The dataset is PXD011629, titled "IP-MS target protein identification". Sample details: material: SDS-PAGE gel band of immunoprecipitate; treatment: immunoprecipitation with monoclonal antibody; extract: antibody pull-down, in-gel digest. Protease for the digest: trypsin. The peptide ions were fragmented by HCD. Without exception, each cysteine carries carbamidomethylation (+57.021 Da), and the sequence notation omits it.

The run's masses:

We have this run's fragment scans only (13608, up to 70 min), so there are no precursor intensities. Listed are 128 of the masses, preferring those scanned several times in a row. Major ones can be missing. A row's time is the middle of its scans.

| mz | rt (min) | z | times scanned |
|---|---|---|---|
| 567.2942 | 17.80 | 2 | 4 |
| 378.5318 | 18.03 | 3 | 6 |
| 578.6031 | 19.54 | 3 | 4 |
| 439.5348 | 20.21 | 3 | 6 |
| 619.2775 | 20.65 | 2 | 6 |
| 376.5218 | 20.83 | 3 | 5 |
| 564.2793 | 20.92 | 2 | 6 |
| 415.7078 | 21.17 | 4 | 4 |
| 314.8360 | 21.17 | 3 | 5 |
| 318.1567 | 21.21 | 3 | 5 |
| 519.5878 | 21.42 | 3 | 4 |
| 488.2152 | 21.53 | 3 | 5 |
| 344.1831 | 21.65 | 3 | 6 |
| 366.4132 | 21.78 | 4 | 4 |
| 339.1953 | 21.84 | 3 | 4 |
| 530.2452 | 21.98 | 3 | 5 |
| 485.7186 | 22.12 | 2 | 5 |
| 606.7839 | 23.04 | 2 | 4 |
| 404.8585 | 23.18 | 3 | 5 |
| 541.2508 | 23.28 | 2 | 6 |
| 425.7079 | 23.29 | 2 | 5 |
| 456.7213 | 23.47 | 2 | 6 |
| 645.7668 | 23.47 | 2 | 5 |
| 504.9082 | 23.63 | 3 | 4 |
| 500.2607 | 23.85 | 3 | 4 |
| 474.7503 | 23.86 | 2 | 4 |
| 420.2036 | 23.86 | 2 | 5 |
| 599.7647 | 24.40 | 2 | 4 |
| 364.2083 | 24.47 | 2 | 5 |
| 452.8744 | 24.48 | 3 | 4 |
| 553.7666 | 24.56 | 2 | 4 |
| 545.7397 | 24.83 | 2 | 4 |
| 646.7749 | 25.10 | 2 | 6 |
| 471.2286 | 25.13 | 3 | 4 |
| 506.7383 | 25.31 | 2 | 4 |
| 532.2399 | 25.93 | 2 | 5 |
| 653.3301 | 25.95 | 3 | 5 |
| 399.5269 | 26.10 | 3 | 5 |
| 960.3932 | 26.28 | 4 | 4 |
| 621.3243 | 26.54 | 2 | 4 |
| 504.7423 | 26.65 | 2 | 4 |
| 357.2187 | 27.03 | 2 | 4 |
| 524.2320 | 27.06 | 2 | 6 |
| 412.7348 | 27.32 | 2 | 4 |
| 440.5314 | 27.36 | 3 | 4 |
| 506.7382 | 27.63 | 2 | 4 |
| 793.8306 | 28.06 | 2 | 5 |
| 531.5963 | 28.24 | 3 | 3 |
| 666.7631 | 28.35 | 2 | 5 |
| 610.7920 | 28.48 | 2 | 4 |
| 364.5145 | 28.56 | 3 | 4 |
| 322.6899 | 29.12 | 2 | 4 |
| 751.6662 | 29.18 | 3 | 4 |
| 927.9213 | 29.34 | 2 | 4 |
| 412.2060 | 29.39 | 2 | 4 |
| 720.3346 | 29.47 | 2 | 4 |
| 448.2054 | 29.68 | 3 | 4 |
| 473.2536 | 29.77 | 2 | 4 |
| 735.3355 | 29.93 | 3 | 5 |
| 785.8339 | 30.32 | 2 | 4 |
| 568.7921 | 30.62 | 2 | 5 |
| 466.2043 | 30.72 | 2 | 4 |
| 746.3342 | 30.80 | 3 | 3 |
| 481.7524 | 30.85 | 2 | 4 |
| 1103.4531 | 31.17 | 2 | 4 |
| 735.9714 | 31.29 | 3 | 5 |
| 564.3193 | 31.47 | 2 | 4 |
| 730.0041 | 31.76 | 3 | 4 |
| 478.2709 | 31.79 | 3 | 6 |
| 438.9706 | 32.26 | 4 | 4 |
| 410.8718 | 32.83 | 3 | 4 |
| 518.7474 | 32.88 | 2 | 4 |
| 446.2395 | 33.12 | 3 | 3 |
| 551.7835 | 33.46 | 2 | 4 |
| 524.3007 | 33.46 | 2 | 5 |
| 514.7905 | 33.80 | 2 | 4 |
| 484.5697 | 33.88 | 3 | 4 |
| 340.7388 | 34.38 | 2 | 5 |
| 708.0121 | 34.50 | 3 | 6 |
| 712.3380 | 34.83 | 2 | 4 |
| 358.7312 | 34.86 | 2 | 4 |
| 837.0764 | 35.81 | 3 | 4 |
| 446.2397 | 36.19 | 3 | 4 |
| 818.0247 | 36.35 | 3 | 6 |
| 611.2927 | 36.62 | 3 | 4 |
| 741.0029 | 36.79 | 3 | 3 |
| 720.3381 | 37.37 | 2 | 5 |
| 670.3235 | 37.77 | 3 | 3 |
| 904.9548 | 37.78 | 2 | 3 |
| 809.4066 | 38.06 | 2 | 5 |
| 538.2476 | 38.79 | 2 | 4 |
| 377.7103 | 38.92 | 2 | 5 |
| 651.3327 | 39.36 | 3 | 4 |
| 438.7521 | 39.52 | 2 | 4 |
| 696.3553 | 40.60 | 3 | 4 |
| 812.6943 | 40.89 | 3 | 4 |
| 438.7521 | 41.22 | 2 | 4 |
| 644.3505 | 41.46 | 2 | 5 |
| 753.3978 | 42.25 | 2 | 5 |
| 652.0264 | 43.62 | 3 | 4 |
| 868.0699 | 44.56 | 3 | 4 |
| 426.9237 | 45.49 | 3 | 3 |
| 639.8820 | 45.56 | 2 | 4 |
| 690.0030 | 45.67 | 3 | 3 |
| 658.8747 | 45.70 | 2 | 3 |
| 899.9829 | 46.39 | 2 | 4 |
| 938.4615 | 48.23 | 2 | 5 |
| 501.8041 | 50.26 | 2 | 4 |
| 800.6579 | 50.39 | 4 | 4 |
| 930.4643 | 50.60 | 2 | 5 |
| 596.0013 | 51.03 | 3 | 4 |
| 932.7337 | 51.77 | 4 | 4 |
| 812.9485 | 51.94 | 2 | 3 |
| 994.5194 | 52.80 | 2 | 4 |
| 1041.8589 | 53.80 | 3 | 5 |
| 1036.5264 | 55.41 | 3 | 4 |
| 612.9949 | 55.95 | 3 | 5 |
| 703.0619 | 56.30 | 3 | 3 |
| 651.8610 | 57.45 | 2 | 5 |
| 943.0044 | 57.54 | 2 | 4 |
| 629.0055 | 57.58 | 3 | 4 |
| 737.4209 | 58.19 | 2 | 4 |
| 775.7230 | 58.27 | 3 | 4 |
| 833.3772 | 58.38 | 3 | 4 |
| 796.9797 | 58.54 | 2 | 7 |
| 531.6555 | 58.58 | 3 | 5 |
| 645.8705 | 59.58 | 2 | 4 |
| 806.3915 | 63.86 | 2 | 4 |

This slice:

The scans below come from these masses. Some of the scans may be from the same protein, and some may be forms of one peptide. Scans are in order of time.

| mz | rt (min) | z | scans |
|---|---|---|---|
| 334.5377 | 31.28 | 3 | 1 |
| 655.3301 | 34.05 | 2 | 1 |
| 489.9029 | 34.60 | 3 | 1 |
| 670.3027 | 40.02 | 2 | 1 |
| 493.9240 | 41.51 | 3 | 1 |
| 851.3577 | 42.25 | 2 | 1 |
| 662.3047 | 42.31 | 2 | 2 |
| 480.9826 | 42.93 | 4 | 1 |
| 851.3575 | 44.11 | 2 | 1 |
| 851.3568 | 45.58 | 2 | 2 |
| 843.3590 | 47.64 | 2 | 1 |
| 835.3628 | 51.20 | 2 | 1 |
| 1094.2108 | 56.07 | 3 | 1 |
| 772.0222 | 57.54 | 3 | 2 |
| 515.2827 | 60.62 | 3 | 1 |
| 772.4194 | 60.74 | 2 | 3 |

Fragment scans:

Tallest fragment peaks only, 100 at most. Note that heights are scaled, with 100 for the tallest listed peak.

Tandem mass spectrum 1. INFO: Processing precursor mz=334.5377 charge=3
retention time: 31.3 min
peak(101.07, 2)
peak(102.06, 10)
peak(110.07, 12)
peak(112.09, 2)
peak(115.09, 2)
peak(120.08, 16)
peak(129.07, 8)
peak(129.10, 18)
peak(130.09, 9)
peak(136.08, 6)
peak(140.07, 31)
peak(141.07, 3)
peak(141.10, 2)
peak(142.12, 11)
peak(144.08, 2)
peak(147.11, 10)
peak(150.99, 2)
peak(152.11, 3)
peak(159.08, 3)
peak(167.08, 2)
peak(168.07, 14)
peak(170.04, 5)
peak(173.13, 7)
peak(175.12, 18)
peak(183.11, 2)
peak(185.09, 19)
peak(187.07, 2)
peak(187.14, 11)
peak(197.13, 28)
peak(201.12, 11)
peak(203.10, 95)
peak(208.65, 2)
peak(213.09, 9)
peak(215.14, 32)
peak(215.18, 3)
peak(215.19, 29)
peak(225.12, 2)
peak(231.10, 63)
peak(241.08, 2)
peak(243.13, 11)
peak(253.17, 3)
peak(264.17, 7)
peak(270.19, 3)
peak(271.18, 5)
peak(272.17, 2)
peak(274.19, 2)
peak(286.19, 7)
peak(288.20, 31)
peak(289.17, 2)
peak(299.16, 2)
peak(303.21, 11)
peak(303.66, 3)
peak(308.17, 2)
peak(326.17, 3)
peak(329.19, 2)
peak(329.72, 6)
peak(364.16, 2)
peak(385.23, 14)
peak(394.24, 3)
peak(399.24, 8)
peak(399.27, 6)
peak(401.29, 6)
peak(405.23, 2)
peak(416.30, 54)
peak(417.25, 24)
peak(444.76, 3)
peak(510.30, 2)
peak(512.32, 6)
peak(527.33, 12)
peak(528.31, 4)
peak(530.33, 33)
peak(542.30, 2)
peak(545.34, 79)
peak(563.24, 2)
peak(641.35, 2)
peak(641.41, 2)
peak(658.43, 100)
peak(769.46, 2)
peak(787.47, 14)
First choice: ITEIELRK, confident
Source protein: Cleavage and polyadenylation specificity factor subunit 2 (CPSF2, Q9P2I0, Homo sapiens)
Labelled peaks: 102.06 is immonium E, 112.09 is immonium R-NH3, 129.10 is y1-H2O, 130.09 is y1-NH3, 147.11 is y1, 187.14 is a2, 197.13 is b2-H2O, 203.10 is internal TE-CO, 208.65 is y3²⁺, 213.09 is internal TE-H2O, 215.14 is b2, 225.12 is internal EI-H2O, 231.10 is internal TE, 243.13 is internal EI, 264.17 is y4-H2O²⁺, 270.19 is internal LR, 286.19 is y2-NH3, 303.21 is y2, 326.17 is b3-H2O, 329.72 is y5²⁺, 385.23 is y6-H2O²⁺, 394.24 is y6²⁺, 399.24 is internal ELR, 399.27 is y3-NH3, 416.30 is y3, 444.76 is y7²⁺, 512.32 is internal IELR, 527.33 is y4-H2O, 528.31 is y4-NH3, 545.34 is y4, 658.43 is y5, 769.46 is y6-H2O, 787.47 is y6

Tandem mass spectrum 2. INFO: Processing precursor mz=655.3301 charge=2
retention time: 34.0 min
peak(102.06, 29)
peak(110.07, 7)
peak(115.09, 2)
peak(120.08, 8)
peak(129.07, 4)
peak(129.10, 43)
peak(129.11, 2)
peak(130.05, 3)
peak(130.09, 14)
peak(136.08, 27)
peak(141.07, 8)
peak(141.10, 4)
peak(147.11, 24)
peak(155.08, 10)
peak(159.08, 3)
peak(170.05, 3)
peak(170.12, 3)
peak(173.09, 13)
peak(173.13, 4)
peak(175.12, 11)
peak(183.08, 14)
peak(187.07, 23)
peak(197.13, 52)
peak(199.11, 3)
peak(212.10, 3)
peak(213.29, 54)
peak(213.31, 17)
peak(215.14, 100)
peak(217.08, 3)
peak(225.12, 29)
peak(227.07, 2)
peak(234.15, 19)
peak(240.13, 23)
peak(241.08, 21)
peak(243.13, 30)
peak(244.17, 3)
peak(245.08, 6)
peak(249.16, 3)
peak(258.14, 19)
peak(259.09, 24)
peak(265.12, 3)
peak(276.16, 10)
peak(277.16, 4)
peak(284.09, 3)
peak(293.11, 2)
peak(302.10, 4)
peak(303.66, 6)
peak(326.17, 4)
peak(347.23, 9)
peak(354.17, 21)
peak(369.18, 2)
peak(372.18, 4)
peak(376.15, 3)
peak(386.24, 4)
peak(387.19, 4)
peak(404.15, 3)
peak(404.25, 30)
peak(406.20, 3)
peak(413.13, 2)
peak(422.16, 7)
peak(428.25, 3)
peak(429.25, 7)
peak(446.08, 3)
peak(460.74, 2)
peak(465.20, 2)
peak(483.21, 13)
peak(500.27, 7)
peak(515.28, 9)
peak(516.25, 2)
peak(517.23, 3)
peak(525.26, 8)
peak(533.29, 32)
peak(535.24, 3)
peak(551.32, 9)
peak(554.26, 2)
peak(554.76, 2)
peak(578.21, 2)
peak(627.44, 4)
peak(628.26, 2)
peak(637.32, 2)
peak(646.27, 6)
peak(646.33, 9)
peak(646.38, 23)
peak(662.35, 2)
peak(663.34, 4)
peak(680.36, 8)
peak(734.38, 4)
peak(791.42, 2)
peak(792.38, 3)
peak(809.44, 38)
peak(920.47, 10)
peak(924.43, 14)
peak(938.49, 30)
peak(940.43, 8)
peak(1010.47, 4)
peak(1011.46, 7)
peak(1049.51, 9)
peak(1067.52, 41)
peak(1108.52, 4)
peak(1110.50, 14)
First choice: ELEEYLEKEK, confident
Source protein: Cleavage and polyadenylation specificity factor subunit 2 (CPSF2, Q9P2I0, Homo sapiens)
Labelled peaks: 102.06 is a1, 129.10 is y1-H2O, 130.09 is y1-NH3, 136.08 is immonium Y, 147.11 is y1, 215.14 is a2, 225.12 is b2-H2O, 241.08 is internal EE-H2O, 243.13 is b2, 249.16 is internal YL-CO, 258.14 is y2-H2O, 259.09 is internal EE, 265.12 is internal EY-CO, 276.16 is y2, 277.16 is internal YL, 293.11 is internal EY, 354.17 is b3-H2O, 369.18 is internal EKE-H2O, 372.18 is b3, 386.24 is y3-H2O, 387.19 is internal EKE, 404.15 is internal EEY-H2O, 404.25 is y3, 406.20 is internal EYL, 422.16 is internal EEY, 460.74 is y7-H2O²⁺, 483.21 is b4-H2O, 500.27 is internal LEKE, 515.28 is y4-H2O, 525.26 is y8-H2O²⁺, 533.29 is y4, 535.24 is internal LEEY, 646.27 is b5-H2O, 646.33 is precursor-H2O²⁺, 646.38 is y5, 809.44 is y6, 920.47 is y7-H2O, 938.49 is y7, 1049.51 is y8-H2O, 1067.52 is y8
Probably mixed in: EAGEDEEGFLSK (2+, m/z 655.79): 234.15 is y2, 347.23 is y3, 551.32 is y5, 680.36 is y6, 924.43 is y8, 1110.50 is y10

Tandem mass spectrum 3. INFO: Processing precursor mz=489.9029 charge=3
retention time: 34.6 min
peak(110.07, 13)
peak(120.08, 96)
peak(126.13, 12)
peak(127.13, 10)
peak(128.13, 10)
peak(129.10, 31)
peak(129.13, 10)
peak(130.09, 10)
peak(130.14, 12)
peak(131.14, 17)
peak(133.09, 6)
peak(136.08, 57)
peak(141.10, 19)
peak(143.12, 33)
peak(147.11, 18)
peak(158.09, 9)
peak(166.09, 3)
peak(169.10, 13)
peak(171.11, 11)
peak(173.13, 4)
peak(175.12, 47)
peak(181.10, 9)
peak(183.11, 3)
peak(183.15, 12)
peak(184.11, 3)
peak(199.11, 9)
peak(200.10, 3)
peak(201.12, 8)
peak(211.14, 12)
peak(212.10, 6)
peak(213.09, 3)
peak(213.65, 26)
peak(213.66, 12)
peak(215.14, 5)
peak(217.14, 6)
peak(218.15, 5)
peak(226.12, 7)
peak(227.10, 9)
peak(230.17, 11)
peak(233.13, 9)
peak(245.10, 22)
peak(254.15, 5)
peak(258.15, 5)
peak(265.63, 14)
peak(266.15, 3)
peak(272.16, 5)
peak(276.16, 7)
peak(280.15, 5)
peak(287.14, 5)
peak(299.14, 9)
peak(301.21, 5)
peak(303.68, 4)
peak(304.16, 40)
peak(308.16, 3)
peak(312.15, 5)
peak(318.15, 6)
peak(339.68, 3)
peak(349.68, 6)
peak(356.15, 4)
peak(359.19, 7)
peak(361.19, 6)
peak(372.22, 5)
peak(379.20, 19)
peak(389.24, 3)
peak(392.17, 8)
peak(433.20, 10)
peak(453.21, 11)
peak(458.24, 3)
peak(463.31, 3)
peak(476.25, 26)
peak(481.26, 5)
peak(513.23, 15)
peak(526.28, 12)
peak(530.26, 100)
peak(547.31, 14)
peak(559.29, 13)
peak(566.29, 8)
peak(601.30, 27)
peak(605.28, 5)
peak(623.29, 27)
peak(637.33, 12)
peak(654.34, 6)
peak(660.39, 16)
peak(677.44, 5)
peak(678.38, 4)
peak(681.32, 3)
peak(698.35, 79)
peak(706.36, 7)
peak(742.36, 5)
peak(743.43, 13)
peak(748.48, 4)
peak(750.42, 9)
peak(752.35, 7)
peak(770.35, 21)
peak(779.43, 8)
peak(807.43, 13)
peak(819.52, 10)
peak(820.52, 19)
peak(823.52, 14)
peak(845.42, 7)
First choice: KSYPM(+15.99)FPAPEER, confident
Source protein: Cleavage and polyadenylation specificity factor subunit 2 (CPSF2, Q9P2I0, Homo sapiens)
Labelled peaks: 120.08 is immonium F, 136.08 is immonium Y, 141.10 is internal PA-CO, 158.09 is y1-NH3, 169.10 is internal PA, 175.12 is y1, 181.10 is b3-H2O²⁺, 199.11 is b2-NH3, 227.10 is internal PE, 245.10 is internal PM(+15.99), 265.63 is y4²⁺, 266.15 is internal PAP, 287.14 is y2-NH3, 304.16 is y2, 312.15 is b5²⁺, 349.68 is y6²⁺, 356.15 is internal PEE, 361.19 is b3-H2O, 379.20 is b3, 392.17 is internal PM(+15.99)F, 433.20 is y3, 458.24 is b4-H2O, 476.25 is b4, 513.23 is y4-NH3, 530.26 is y4, 559.29 is b5-CH4SO, 601.30 is y5, 605.28 is b5-H2O, 623.29 is b5, 681.32 is y6-NH3, 698.35 is y6, 706.36 is b6-CH4SO, 742.36 is a6, 752.35 is b6-H2O, 770.35 is b6, 845.42 is y7
Probably mixed in: AVM(+15.99)ISAIEK (2+, m/z 489.27): 147.11 is y1, 171.11 is b2, 276.16 is y2, 318.15 is b3, 389.24 is y3, 547.31 is y5, 660.39 is y6, 807.43 is y7

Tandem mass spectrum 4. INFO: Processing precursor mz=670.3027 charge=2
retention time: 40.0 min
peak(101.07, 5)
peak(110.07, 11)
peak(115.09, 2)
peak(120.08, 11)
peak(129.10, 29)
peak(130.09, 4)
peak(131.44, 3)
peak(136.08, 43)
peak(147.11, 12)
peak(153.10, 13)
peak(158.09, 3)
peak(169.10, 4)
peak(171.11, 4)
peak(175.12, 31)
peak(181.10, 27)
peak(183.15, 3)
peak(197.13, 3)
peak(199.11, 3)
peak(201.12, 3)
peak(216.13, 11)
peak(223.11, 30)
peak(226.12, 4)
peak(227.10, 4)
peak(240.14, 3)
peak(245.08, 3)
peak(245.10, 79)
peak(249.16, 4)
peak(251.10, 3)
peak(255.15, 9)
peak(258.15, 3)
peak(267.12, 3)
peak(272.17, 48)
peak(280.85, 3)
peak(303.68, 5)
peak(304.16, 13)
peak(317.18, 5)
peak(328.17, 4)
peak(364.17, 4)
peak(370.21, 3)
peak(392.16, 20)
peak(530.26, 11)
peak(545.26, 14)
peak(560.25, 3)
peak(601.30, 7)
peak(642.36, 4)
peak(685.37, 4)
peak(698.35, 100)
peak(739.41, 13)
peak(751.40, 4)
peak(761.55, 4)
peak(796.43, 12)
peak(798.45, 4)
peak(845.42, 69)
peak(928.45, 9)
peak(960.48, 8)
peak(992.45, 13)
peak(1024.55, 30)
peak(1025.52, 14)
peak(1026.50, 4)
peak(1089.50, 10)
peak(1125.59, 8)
Relative to scan 3, the neutral mass is about 128.10 Da lighter. Shared peaks include that scan's y1, y2, y4, y5, y6 and y7. Shifted by that mass: scan 3's b3 to 251.10 (b2 here).
First choice: SYPM(+15.99)FPAPEER, confident
Source protein: Cleavage and polyadenylation specificity factor subunit 2 (CPSF2, Q9P2I0, Homo sapiens)
Labelled peaks: 120.08 is immonium F, 136.08 is immonium Y, 158.09 is y1-NH3, 169.10 is internal PA, 175.12 is y1, 199.11 is internal PE-CO, 223.11 is a2, 227.10 is internal PE, 245.10 is internal PM(+15.99), 251.10 is b2, 304.16 is y2, 392.16 is internal PM(+15.99)F, 530.26 is y4, 545.26 is y9²⁺, 560.25 is internal PM(+15.99)FPA, 601.30 is y5, 698.35 is y6, 845.42 is y7, 928.45 is y8-CH4SO, 992.45 is y8, 1089.50 is y9
Probably mixed in: SKTPEIYLAYR (2+, m/z 670.86): 216.13 is b2, 317.18 is b3, 685.37 is y5, 798.45 is y6, 1024.55 is y8, 1125.59 is y9

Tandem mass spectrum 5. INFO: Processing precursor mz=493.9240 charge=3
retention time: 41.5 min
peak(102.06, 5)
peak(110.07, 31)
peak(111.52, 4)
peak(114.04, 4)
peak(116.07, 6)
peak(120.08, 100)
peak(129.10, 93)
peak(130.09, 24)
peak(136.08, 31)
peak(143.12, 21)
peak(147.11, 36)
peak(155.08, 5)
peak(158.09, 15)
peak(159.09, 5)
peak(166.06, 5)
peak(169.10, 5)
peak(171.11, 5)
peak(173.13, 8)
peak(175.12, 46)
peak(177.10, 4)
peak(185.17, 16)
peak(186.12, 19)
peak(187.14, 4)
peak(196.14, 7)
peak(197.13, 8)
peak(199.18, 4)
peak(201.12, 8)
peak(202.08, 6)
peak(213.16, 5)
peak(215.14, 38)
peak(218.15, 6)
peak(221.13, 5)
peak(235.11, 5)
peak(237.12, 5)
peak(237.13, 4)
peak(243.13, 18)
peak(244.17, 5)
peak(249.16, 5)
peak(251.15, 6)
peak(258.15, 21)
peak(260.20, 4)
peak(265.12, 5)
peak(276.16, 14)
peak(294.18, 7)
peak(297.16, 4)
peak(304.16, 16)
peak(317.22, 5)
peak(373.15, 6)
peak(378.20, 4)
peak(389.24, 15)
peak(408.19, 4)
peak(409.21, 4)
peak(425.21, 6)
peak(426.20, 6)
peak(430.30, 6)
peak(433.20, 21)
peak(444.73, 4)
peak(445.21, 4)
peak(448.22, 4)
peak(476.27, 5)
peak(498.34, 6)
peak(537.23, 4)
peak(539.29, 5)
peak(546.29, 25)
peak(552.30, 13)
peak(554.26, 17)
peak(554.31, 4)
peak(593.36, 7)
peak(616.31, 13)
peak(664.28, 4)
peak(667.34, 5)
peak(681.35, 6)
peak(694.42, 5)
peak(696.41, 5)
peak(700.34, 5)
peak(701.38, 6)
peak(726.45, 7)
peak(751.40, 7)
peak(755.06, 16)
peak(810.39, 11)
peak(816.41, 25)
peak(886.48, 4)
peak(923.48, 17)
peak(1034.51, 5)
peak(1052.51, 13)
First choice: LEGKELEEYLEK, confident
Source protein: Cleavage and polyadenylation specificity factor subunit 2 (CPSF2, Q9P2I0, Homo sapiens)
Labelled peaks: 102.06 is immonium E, 129.10 is y1-H2O, 130.09 is y1-NH3, 136.08 is immonium Y, 147.11 is y1, 215.14 is a2, 243.13 is b2, 258.15 is y2-H2O, 276.16 is y2, 389.24 is y3, 539.29 is b5-H2O, 552.30 is y4, 681.35 is y5, 810.39 is y6, 923.48 is y7, 1034.51 is y8-H2O, 1052.51 is y8

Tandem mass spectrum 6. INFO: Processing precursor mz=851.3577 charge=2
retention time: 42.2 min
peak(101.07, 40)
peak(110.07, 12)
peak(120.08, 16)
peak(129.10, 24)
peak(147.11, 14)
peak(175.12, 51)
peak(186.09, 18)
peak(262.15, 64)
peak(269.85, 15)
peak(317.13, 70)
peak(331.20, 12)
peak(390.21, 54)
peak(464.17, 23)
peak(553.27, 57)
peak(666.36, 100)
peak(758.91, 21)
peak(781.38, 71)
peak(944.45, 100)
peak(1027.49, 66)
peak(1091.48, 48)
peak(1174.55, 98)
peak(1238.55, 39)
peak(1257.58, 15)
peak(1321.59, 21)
First choice: MGQM(+15.99)FM(+15.99)YDLYQSR, confident
Source protein: Cleavage and polyadenylation specificity factor subunit 2 (CPSF2, Q9P2I0, Homo sapiens)
Labelled peaks: 101.07 is immonium Q, 120.08 is immonium F, 175.12 is y1, 186.09 is internal GQ, 262.15 is y2, 317.13 is b3, 390.21 is y3, 464.17 is b4, 553.27 is y4, 666.36 is y5, 781.38 is y6, 944.45 is y7, 1027.49 is y8-CH4SO, 1091.48 is y8, 1174.55 is y9-CH4SO, 1238.55 is y9, 1321.59 is y10-CH4SO

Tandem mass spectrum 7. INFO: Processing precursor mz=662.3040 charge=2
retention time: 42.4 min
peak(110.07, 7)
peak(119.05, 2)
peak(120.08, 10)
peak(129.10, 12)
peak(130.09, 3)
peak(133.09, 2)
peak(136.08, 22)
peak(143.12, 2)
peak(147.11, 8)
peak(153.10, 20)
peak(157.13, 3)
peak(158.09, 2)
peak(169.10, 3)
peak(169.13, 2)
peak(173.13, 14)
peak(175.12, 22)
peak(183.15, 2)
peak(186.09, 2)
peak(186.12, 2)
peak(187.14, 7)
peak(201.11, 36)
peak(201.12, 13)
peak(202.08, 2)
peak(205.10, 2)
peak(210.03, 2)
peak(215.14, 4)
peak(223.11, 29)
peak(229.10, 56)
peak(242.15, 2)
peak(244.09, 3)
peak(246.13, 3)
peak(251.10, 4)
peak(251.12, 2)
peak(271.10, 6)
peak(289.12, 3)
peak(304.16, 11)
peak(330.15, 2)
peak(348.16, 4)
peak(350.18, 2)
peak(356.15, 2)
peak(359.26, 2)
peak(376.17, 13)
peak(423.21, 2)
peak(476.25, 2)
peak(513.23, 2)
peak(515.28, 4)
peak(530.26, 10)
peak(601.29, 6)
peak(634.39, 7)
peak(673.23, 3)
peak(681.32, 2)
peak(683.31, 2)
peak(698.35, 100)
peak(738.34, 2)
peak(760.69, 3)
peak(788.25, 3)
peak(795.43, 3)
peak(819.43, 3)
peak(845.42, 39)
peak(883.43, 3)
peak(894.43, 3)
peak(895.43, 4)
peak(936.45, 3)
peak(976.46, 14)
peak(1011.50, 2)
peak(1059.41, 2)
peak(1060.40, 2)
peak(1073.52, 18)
Against scan 4, the neutral mass is about 16.00 Da lighter. Recurring here: scan 4's b2, y1, y2, y4, y5, y6 and y7. Shifted by that mass: that scan's y8 to 976.46, y9 to 1073.52.
First choice: SYPMFPAPEER, confident
Source protein: Cleavage and polyadenylation specificity factor subunit 2 (CPSF2, Q9P2I0, Homo sapiens)
Labelled peaks: 120.08 is immonium F, 136.08 is immonium Y, 158.09 is y1-NH3, 169.10 is internal PA, 175.12 is y1, 201.11 is internal PM-CO, 223.11 is a2, 229.10 is internal PM, 251.10 is b2, 304.16 is y2, 330.15 is b3-H2O, 348.16 is b3, 356.15 is internal PEE, 376.17 is internal PMF, 423.21 is y7²⁺, 513.23 is y4-NH3, 530.26 is y4, 601.29 is y5, 681.32 is y6-NH3, 698.35 is y6, 845.42 is y7, 976.46 is y8, 1073.52 is y9

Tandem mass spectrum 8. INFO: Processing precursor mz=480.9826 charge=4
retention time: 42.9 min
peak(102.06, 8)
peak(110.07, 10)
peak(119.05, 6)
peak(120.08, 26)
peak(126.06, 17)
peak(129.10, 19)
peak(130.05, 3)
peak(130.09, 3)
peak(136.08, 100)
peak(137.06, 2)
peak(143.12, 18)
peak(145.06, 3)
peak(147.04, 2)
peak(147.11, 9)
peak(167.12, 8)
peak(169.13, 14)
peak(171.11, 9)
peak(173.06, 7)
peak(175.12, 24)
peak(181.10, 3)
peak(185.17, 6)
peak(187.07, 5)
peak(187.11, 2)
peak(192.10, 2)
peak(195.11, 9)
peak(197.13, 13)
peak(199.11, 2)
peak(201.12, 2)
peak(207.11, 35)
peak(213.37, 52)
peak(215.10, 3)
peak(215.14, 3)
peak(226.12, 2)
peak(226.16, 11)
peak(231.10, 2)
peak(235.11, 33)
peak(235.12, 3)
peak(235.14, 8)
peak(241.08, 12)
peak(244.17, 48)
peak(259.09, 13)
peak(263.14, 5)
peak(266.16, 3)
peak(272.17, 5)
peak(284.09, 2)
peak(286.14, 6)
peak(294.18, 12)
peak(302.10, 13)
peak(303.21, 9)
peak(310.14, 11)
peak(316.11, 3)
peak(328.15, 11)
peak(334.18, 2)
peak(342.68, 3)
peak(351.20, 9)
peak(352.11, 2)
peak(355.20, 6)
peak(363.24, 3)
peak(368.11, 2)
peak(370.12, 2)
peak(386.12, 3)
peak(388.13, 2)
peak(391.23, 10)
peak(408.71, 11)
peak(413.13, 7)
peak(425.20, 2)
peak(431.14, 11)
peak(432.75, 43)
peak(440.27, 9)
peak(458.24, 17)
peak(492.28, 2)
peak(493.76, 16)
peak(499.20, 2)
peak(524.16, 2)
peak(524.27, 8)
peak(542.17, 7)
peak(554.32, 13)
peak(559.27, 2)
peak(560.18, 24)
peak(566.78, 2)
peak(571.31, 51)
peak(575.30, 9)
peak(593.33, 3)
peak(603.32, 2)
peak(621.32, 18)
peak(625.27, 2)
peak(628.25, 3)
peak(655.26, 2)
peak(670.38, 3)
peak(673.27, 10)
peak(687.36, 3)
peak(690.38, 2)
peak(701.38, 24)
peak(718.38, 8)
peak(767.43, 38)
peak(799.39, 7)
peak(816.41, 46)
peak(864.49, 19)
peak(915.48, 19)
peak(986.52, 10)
First choice: DGEEEIVYAVDFNHKR, confident
Source protein: Cleavage and polyadenylation specificity factor subunit 2 (CPSF2, Q9P2I0, Homo sapiens)
Labelled peaks: 102.06 is immonium E, 110.07 is immonium H, 120.08 is immonium F, 136.08 is immonium Y, 145.06 is a2, 173.06 is b2, 175.12 is y1, 284.09 is b3-H2O, 286.14 is internal AVD, 302.10 is b3, 303.21 is y2, 316.11 is internal GEE, 334.18 is internal VYA, 342.68 is y5-NH3²⁺, 351.20 is y5²⁺, 370.12 is internal EEE-H2O, 388.13 is internal EEE, 408.71 is y6²⁺, 413.13 is b4-H2O, 431.14 is b4, 440.27 is y3, 458.24 is y7²⁺, 493.76 is y8²⁺, 542.17 is b5-H2O, 554.32 is y4, 560.18 is b5, 566.78 is y9-NH3²⁺, 575.30 is y9²⁺, 655.26 is b6-H2O, 673.27 is b6, 701.38 is y5, 799.39 is y6-NH3, 816.41 is y6, 915.48 is y7, 986.52 is y8

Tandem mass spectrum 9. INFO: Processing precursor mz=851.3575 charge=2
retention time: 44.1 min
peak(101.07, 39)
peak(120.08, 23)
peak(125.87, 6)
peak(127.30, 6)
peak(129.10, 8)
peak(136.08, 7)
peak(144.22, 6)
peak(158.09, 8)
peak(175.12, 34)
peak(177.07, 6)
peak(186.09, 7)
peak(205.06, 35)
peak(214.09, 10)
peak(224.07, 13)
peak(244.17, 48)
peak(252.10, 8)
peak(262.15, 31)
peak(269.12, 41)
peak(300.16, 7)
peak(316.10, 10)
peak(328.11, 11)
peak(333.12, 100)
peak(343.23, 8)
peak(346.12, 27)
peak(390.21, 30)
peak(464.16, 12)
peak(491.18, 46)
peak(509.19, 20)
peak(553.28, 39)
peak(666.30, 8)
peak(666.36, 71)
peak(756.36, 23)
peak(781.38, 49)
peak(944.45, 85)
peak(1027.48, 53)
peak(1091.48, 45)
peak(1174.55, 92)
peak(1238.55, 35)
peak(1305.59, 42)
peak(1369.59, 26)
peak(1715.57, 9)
Same precursor as scan 6, but 2 min later. A modification may sit on another residue here, which would move the fragments between the two sites. Recurring here: that scan's y2, y3, y4, y5, y6, y7, y8 and y9.
First choice: M(+15.99)GQMFM(+15.99)YDLYQSR, confident
Source protein: Cleavage and polyadenylation specificity factor subunit 2 (CPSF2, Q9P2I0, Homo sapiens)
Labelled peaks: 101.07 is immonium Q, 120.08 is immonium F, 136.08 is immonium Y, 158.09 is y1-NH3, 175.12 is y1, 177.07 is a2, 186.09 is internal GQ, 205.06 is b2, 262.15 is y2, 269.12 is b3-CH4SO, 316.10 is b3-NH3, 333.12 is b3, 390.21 is y3, 464.16 is b4, 553.28 is y4, 666.36 is y5, 781.38 is y6, 944.45 is y7, 1027.48 is y8-CH4SO, 1091.48 is y8, 1174.55 is y9-CH4SO, 1238.55 is y9, 1305.59 is y10-CH4SO, 1369.59 is y10

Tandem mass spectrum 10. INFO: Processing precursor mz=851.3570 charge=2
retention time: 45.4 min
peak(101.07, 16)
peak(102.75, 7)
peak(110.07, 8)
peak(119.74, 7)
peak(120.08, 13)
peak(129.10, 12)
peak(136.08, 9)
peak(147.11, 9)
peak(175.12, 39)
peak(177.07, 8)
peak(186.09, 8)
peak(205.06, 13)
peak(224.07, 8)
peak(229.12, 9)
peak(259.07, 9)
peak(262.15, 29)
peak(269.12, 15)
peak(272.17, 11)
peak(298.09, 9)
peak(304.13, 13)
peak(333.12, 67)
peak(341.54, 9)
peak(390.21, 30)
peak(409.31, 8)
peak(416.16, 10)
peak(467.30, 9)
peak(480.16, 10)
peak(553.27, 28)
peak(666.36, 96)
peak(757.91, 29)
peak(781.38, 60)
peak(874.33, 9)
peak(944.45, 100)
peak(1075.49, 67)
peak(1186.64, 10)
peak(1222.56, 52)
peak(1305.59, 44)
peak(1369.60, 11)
The same precursor as scan 9. A modification may sit on another residue here, which would move the fragments between the two sites. Shared peaks include scan 9's y1, y2, y3, y4, y5, y6, y7 and y10.
First choice: M(+15.99)GQM(+15.99)FMYDLYQSR, confident
Source protein: Cleavage and polyadenylation specificity factor subunit 2 (CPSF2, Q9P2I0, Homo sapiens)
Labelled peaks: 101.07 is immonium Q, 120.08 is immonium F, 136.08 is immonium Y, 175.12 is y1, 177.07 is a2, 186.09 is internal GQ, 205.06 is b2, 229.12 is internal DL, 262.15 is y2, 269.12 is b3-CH4SO, 333.12 is b3, 390.21 is y3, 416.16 is b4-CH4SO, 480.16 is b4, 553.27 is y4, 666.36 is y5, 781.38 is y6, 944.45 is y7, 1075.49 is y8, 1222.56 is y9, 1305.59 is y10-CH4SO, 1369.60 is y10

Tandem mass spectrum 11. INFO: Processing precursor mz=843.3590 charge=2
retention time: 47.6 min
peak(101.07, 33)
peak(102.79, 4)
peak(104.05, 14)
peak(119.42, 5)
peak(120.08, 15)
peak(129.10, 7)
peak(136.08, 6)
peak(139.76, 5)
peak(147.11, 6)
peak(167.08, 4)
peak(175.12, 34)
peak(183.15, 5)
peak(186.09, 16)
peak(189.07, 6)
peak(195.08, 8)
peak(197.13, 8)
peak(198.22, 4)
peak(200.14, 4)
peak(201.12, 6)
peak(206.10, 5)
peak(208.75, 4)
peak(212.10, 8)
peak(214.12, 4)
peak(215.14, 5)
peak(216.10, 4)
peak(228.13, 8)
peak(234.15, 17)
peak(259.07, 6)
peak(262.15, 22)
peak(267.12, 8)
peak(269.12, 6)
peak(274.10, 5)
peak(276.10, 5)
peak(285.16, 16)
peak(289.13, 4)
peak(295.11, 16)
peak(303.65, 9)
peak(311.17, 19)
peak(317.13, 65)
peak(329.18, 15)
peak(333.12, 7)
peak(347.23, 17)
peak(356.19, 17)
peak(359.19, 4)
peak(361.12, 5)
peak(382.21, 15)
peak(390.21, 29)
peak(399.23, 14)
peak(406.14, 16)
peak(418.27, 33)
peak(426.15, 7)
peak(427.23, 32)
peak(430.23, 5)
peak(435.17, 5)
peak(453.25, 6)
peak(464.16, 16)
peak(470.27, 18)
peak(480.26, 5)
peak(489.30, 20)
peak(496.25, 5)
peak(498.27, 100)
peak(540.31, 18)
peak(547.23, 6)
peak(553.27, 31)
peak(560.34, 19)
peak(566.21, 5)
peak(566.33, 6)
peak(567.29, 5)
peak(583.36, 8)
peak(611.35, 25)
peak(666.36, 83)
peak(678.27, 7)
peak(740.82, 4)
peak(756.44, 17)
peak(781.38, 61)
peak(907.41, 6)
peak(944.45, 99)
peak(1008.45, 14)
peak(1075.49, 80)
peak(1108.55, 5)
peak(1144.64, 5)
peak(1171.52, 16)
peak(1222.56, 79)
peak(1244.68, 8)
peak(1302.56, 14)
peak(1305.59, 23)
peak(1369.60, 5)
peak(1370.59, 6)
Relative to scan 10, this peptide measures about 16.00 Da lighter. Recurring here: that scan's y3, y4, y5, y6, y7, y8, y9 and y10. Shifted by that mass: scan 10's b2 to 189.07, b3 to 317.13, b4 to 464.16.
First choice: MGQM(+15.99)FMYDLYQSR, confident
Source protein: Cleavage and polyadenylation specificity factor subunit 2 (CPSF2, Q9P2I0, Homo sapiens)
Labelled peaks: 101.07 is immonium Q, 104.05 is immonium M, 120.08 is immonium F, 136.08 is immonium Y, 175.12 is y1, 186.09 is internal GQ, 189.07 is b2, 216.10 is internal QS, 262.15 is y2, 267.12 is internal M(+15.99)F-CO, 276.10 is internal QM(+15.99), 289.13 is a3, 295.11 is internal M(+15.99)F, 317.13 is b3, 333.12 is internal GQM(+15.99), 390.21 is y3, 426.15 is internal M(+15.99)FM, 464.16 is b4, 547.23 is b5-CH4SO, 553.27 is y4, 666.36 is y5, 678.27 is b6-CH4SO, 781.38 is y6, 944.45 is y7, 1075.49 is y8, 1222.56 is y9, 1305.59 is y10-CH4SO, 1369.60 is y10, 1370.59 is y10 isotope

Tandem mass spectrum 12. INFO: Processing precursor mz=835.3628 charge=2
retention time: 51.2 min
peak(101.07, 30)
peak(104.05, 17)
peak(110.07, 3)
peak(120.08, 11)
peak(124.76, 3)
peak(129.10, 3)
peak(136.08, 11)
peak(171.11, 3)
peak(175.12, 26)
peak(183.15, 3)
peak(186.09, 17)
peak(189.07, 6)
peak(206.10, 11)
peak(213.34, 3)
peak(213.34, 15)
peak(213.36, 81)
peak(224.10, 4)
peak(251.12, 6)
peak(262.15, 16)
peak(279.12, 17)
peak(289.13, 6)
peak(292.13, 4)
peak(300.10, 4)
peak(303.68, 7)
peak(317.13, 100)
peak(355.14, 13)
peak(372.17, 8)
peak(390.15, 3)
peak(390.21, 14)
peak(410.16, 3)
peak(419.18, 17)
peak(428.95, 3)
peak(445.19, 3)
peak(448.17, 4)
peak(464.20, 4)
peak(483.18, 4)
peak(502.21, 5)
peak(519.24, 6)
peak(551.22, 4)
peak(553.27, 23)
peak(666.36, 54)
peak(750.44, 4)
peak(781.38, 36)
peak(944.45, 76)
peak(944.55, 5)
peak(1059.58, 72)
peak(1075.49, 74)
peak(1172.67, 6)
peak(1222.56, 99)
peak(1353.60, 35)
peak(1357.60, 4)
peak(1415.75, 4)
Against scan 11, this peptide measures about 15.99 Da lighter. Recurring here: scan 11's y2, y3, y4, y5, y6, y7, y8 and y9. Shifted by that mass: that scan's b4 to 448.17, y10 to 1353.60.
First choice: MGQMFMYDLYQSR, confident
Source protein: Cleavage and polyadenylation specificity factor subunit 2 (CPSF2, Q9P2I0, Homo sapiens)
Labelled peaks: 101.07 is immonium Q, 104.05 is immonium M, 120.08 is immonium F, 136.08 is immonium Y, 175.12 is y1, 186.09 is internal GQ, 189.07 is b2, 251.12 is internal MF-CO, 262.15 is y2, 279.12 is internal MF, 289.13 is a3, 292.13 is internal YQ, 300.10 is b3-NH3, 317.13 is b3, 390.21 is y3, 448.17 is b4, 464.20 is internal GQMF, 553.27 is y4, 666.36 is y5, 781.38 is y6, 944.45 is y7, 1075.49 is y8, 1222.56 is y9, 1353.60 is y10

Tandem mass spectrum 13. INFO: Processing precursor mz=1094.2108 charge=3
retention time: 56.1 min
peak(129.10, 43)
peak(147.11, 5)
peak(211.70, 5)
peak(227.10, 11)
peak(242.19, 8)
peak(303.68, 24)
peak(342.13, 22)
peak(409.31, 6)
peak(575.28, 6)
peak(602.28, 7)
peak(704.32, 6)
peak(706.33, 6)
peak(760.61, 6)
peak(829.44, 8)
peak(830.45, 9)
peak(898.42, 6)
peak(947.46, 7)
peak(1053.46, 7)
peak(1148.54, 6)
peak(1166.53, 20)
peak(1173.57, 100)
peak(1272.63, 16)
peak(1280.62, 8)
First choice: IKW(+31.99)DEYGEIIKPEDFLVPELQATEEEK, tentative
Source protein: Cleavage and polyadenylation specificity factor subunit 2 (CPSF2, Q9P2I0, Homo sapiens), if the peptide is right
Labelled peaks: 129.10 is y1-H2O, 147.11 is y1, 227.10 is internal PE, 242.19 is b2, 342.13 is internal PED, 575.28 is b4, 602.28 is internal PEDFL, 704.32 is b5, 706.33 is y6, 947.46 is y8, 1053.46 is b8, 1148.54 is b9-H2O, 1166.53 is b9, 1173.57 is y10, 1272.63 is y11, 1280.62 is y22-NH3²⁺

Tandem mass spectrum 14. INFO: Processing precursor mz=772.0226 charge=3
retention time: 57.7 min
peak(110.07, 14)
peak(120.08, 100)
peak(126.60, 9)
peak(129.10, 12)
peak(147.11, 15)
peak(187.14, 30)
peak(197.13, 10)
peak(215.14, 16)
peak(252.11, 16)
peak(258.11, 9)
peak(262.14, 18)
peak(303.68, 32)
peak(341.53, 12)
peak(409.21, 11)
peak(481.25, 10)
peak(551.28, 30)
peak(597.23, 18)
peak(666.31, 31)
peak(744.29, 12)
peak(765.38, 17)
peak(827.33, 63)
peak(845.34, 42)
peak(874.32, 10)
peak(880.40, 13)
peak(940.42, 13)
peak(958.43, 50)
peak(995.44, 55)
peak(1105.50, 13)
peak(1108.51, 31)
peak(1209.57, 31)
First choice: HNTEDFTLFTLDDVDAAFDK, confident
Source protein: Cleavage and polyadenylation specificity factor subunit 2 (CPSF2, Q9P2I0, Homo sapiens)
Labelled peaks: 110.07 is immonium H, 120.08 is immonium F, 129.10 is y1-H2O, 147.11 is y1, 187.14 is internal TL-CO, 197.13 is internal TL-H2O, 215.14 is internal TL, 252.11 is b2, 258.11 is internal DAA, 262.14 is y2, 409.21 is y3, 551.28 is y5, 597.23 is b5, 666.31 is y6, 744.29 is b6, 765.38 is y7, 827.33 is b7-H2O, 845.34 is b7, 880.40 is y8, 940.42 is b8-H2O, 958.43 is b8, 995.44 is y9, 1105.50 is b9, 1108.51 is y10, 1209.57 is y11

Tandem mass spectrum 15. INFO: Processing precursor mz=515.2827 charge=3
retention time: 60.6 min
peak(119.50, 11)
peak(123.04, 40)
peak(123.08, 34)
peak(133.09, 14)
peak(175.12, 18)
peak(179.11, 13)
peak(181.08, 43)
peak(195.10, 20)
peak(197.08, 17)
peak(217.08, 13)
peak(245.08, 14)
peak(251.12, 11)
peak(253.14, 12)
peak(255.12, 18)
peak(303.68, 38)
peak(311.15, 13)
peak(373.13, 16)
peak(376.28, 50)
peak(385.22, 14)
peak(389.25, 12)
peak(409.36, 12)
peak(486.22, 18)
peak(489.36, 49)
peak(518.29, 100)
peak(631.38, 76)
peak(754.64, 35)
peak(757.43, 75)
First choice: DEQLLTNVLETLR, confident
Source protein: Cleavage and polyadenylation specificity factor subunit 2 (CPSF2, Q9P2I0, Homo sapiens)
Labelled peaks: 175.12 is y1, 217.08 is a2, 245.08 is b2, 373.13 is b3, 389.25 is y3, 486.22 is b4, 518.29 is y4, 631.38 is y5

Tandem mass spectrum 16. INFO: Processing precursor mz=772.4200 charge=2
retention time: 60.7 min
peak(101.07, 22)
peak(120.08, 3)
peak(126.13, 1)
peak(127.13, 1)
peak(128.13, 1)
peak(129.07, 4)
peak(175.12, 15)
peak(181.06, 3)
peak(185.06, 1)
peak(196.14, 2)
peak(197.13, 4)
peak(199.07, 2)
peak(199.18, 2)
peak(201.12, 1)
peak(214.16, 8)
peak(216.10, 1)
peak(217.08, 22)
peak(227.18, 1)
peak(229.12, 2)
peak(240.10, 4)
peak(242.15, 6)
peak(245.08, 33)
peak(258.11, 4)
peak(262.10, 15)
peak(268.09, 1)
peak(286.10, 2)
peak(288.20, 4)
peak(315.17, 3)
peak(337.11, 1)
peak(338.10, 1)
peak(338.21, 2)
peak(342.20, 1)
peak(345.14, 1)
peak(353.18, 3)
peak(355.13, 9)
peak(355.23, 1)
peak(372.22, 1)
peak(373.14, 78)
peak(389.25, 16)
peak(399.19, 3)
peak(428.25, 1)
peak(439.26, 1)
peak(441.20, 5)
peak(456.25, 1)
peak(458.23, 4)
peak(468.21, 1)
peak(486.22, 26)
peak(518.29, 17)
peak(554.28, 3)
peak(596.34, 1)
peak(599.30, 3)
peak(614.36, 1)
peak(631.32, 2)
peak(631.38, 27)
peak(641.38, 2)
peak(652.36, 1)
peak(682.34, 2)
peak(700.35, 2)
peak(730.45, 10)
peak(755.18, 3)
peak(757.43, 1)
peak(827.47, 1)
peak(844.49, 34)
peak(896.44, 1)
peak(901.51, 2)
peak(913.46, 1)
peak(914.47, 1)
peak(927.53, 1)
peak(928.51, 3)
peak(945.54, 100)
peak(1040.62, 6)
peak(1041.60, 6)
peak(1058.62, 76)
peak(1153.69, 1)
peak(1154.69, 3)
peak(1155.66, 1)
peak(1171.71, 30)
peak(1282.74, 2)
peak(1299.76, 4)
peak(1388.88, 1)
Same neutral mass as scan 15, at another charge and at about the same time. The peaks in common include that scan's b2, b3, b4, y1, y3, y4 and y5.
First choice: DEQLLTNVLETLR, confident
Source protein: Cleavage and polyadenylation specificity factor subunit 2 (CPSF2, Q9P2I0, Homo sapiens)
Labelled peaks: 101.07 is immonium Q, 175.12 is y1, 199.18 is internal LL-CO, 214.16 is internal QL-CO, 216.10 is internal TN, 217.08 is a2, 227.18 is internal LL, 240.10 is internal EQ-H2O, 242.15 is internal QL, 245.08 is b2, 258.11 is internal EQ, 288.20 is y2, 315.17 is internal TNV, 342.20 is internal VLE, 345.14 is a3, 355.13 is b3-H2O, 355.23 is internal QLL, 372.22 is y3-NH3, 373.14 is b3, 389.25 is y3, 428.25 is internal LTNV, 456.25 is internal NVLE, 458.23 is a4, 468.21 is b4-H2O, 486.22 is b4, 518.29 is y4, 599.30 is b5, 614.36 is y5-NH3, 631.38 is y5, 641.38 is y11-H2O²⁺, 682.34 is b6-H2O, 700.35 is b6, 730.45 is y6, 827.47 is y7-NH3, 844.49 is y7, 896.44 is b8-NH3, 913.46 is b8, 914.47 is b8 isotope, 927.53 is y8-H2O, 928.51 is y8-NH3, 945.54 is y8, 1040.62 is y9-H2O, 1041.60 is y9-NH3, 1058.62 is y9, 1153.69 is y10-H2O, 1154.69 is y10-NH3, 1171.71 is y10, 1282.74 is y11-NH3, 1299.76 is y11

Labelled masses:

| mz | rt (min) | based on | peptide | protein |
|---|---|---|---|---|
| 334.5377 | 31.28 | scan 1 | ITEIELRK | CPSF2 |
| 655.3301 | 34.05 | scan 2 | ELEEYLEKEK | CPSF2 |
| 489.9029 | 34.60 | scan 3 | KSYPM(+15.99)FPAPEER | CPSF2 |
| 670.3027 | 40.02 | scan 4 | SYPM(+15.99)FPAPEER | CPSF2 |
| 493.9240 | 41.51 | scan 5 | LEGKELEEYLEK | CPSF2 |
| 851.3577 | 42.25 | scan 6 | MGQM(+15.99)FM(+15.99)YDLYQSR | CPSF2 |
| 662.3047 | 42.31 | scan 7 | SYPMFPAPEER | CPSF2 |
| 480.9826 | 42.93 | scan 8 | DGEEEIVYAVDFNHKR | CPSF2 |
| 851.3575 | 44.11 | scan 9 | M(+15.99)GQMFM(+15.99)YDLYQSR | CPSF2 |
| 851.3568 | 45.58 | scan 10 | M(+15.99)GQM(+15.99)FMYDLYQSR | CPSF2 |
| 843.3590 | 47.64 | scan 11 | MGQM(+15.99)FMYDLYQSR | CPSF2 |
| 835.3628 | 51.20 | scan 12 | MGQMFMYDLYQSR | CPSF2 |
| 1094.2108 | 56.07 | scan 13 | IKW(+31.99)DEYGEIIKPEDFLVPELQATEEEK (only a guess) | CPSF2, if the peptide is right |
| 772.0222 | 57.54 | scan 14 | HNTEDFTLFTLDDVDAAFDK | CPSF2 |
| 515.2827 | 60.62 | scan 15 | DEQLLTNVLETLR | CPSF2 |
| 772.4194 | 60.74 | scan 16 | DEQLLTNVLETLR | CPSF2 |

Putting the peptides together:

- Scans 1, 2, 3, 4, 5, 6, 7, 8, 9, 10, 11, 12, 14, 15 and 16: 9 peptides of Cleavage and polyadenylation specificity factor subunit 2 (CPSF2, Q9P2I0, Homo sapiens). These scans cover residues 93-125, 165-180, 216-228, 376-383, 387-400 and 459-470 of its 782 residues. Scan 13 may belong here too.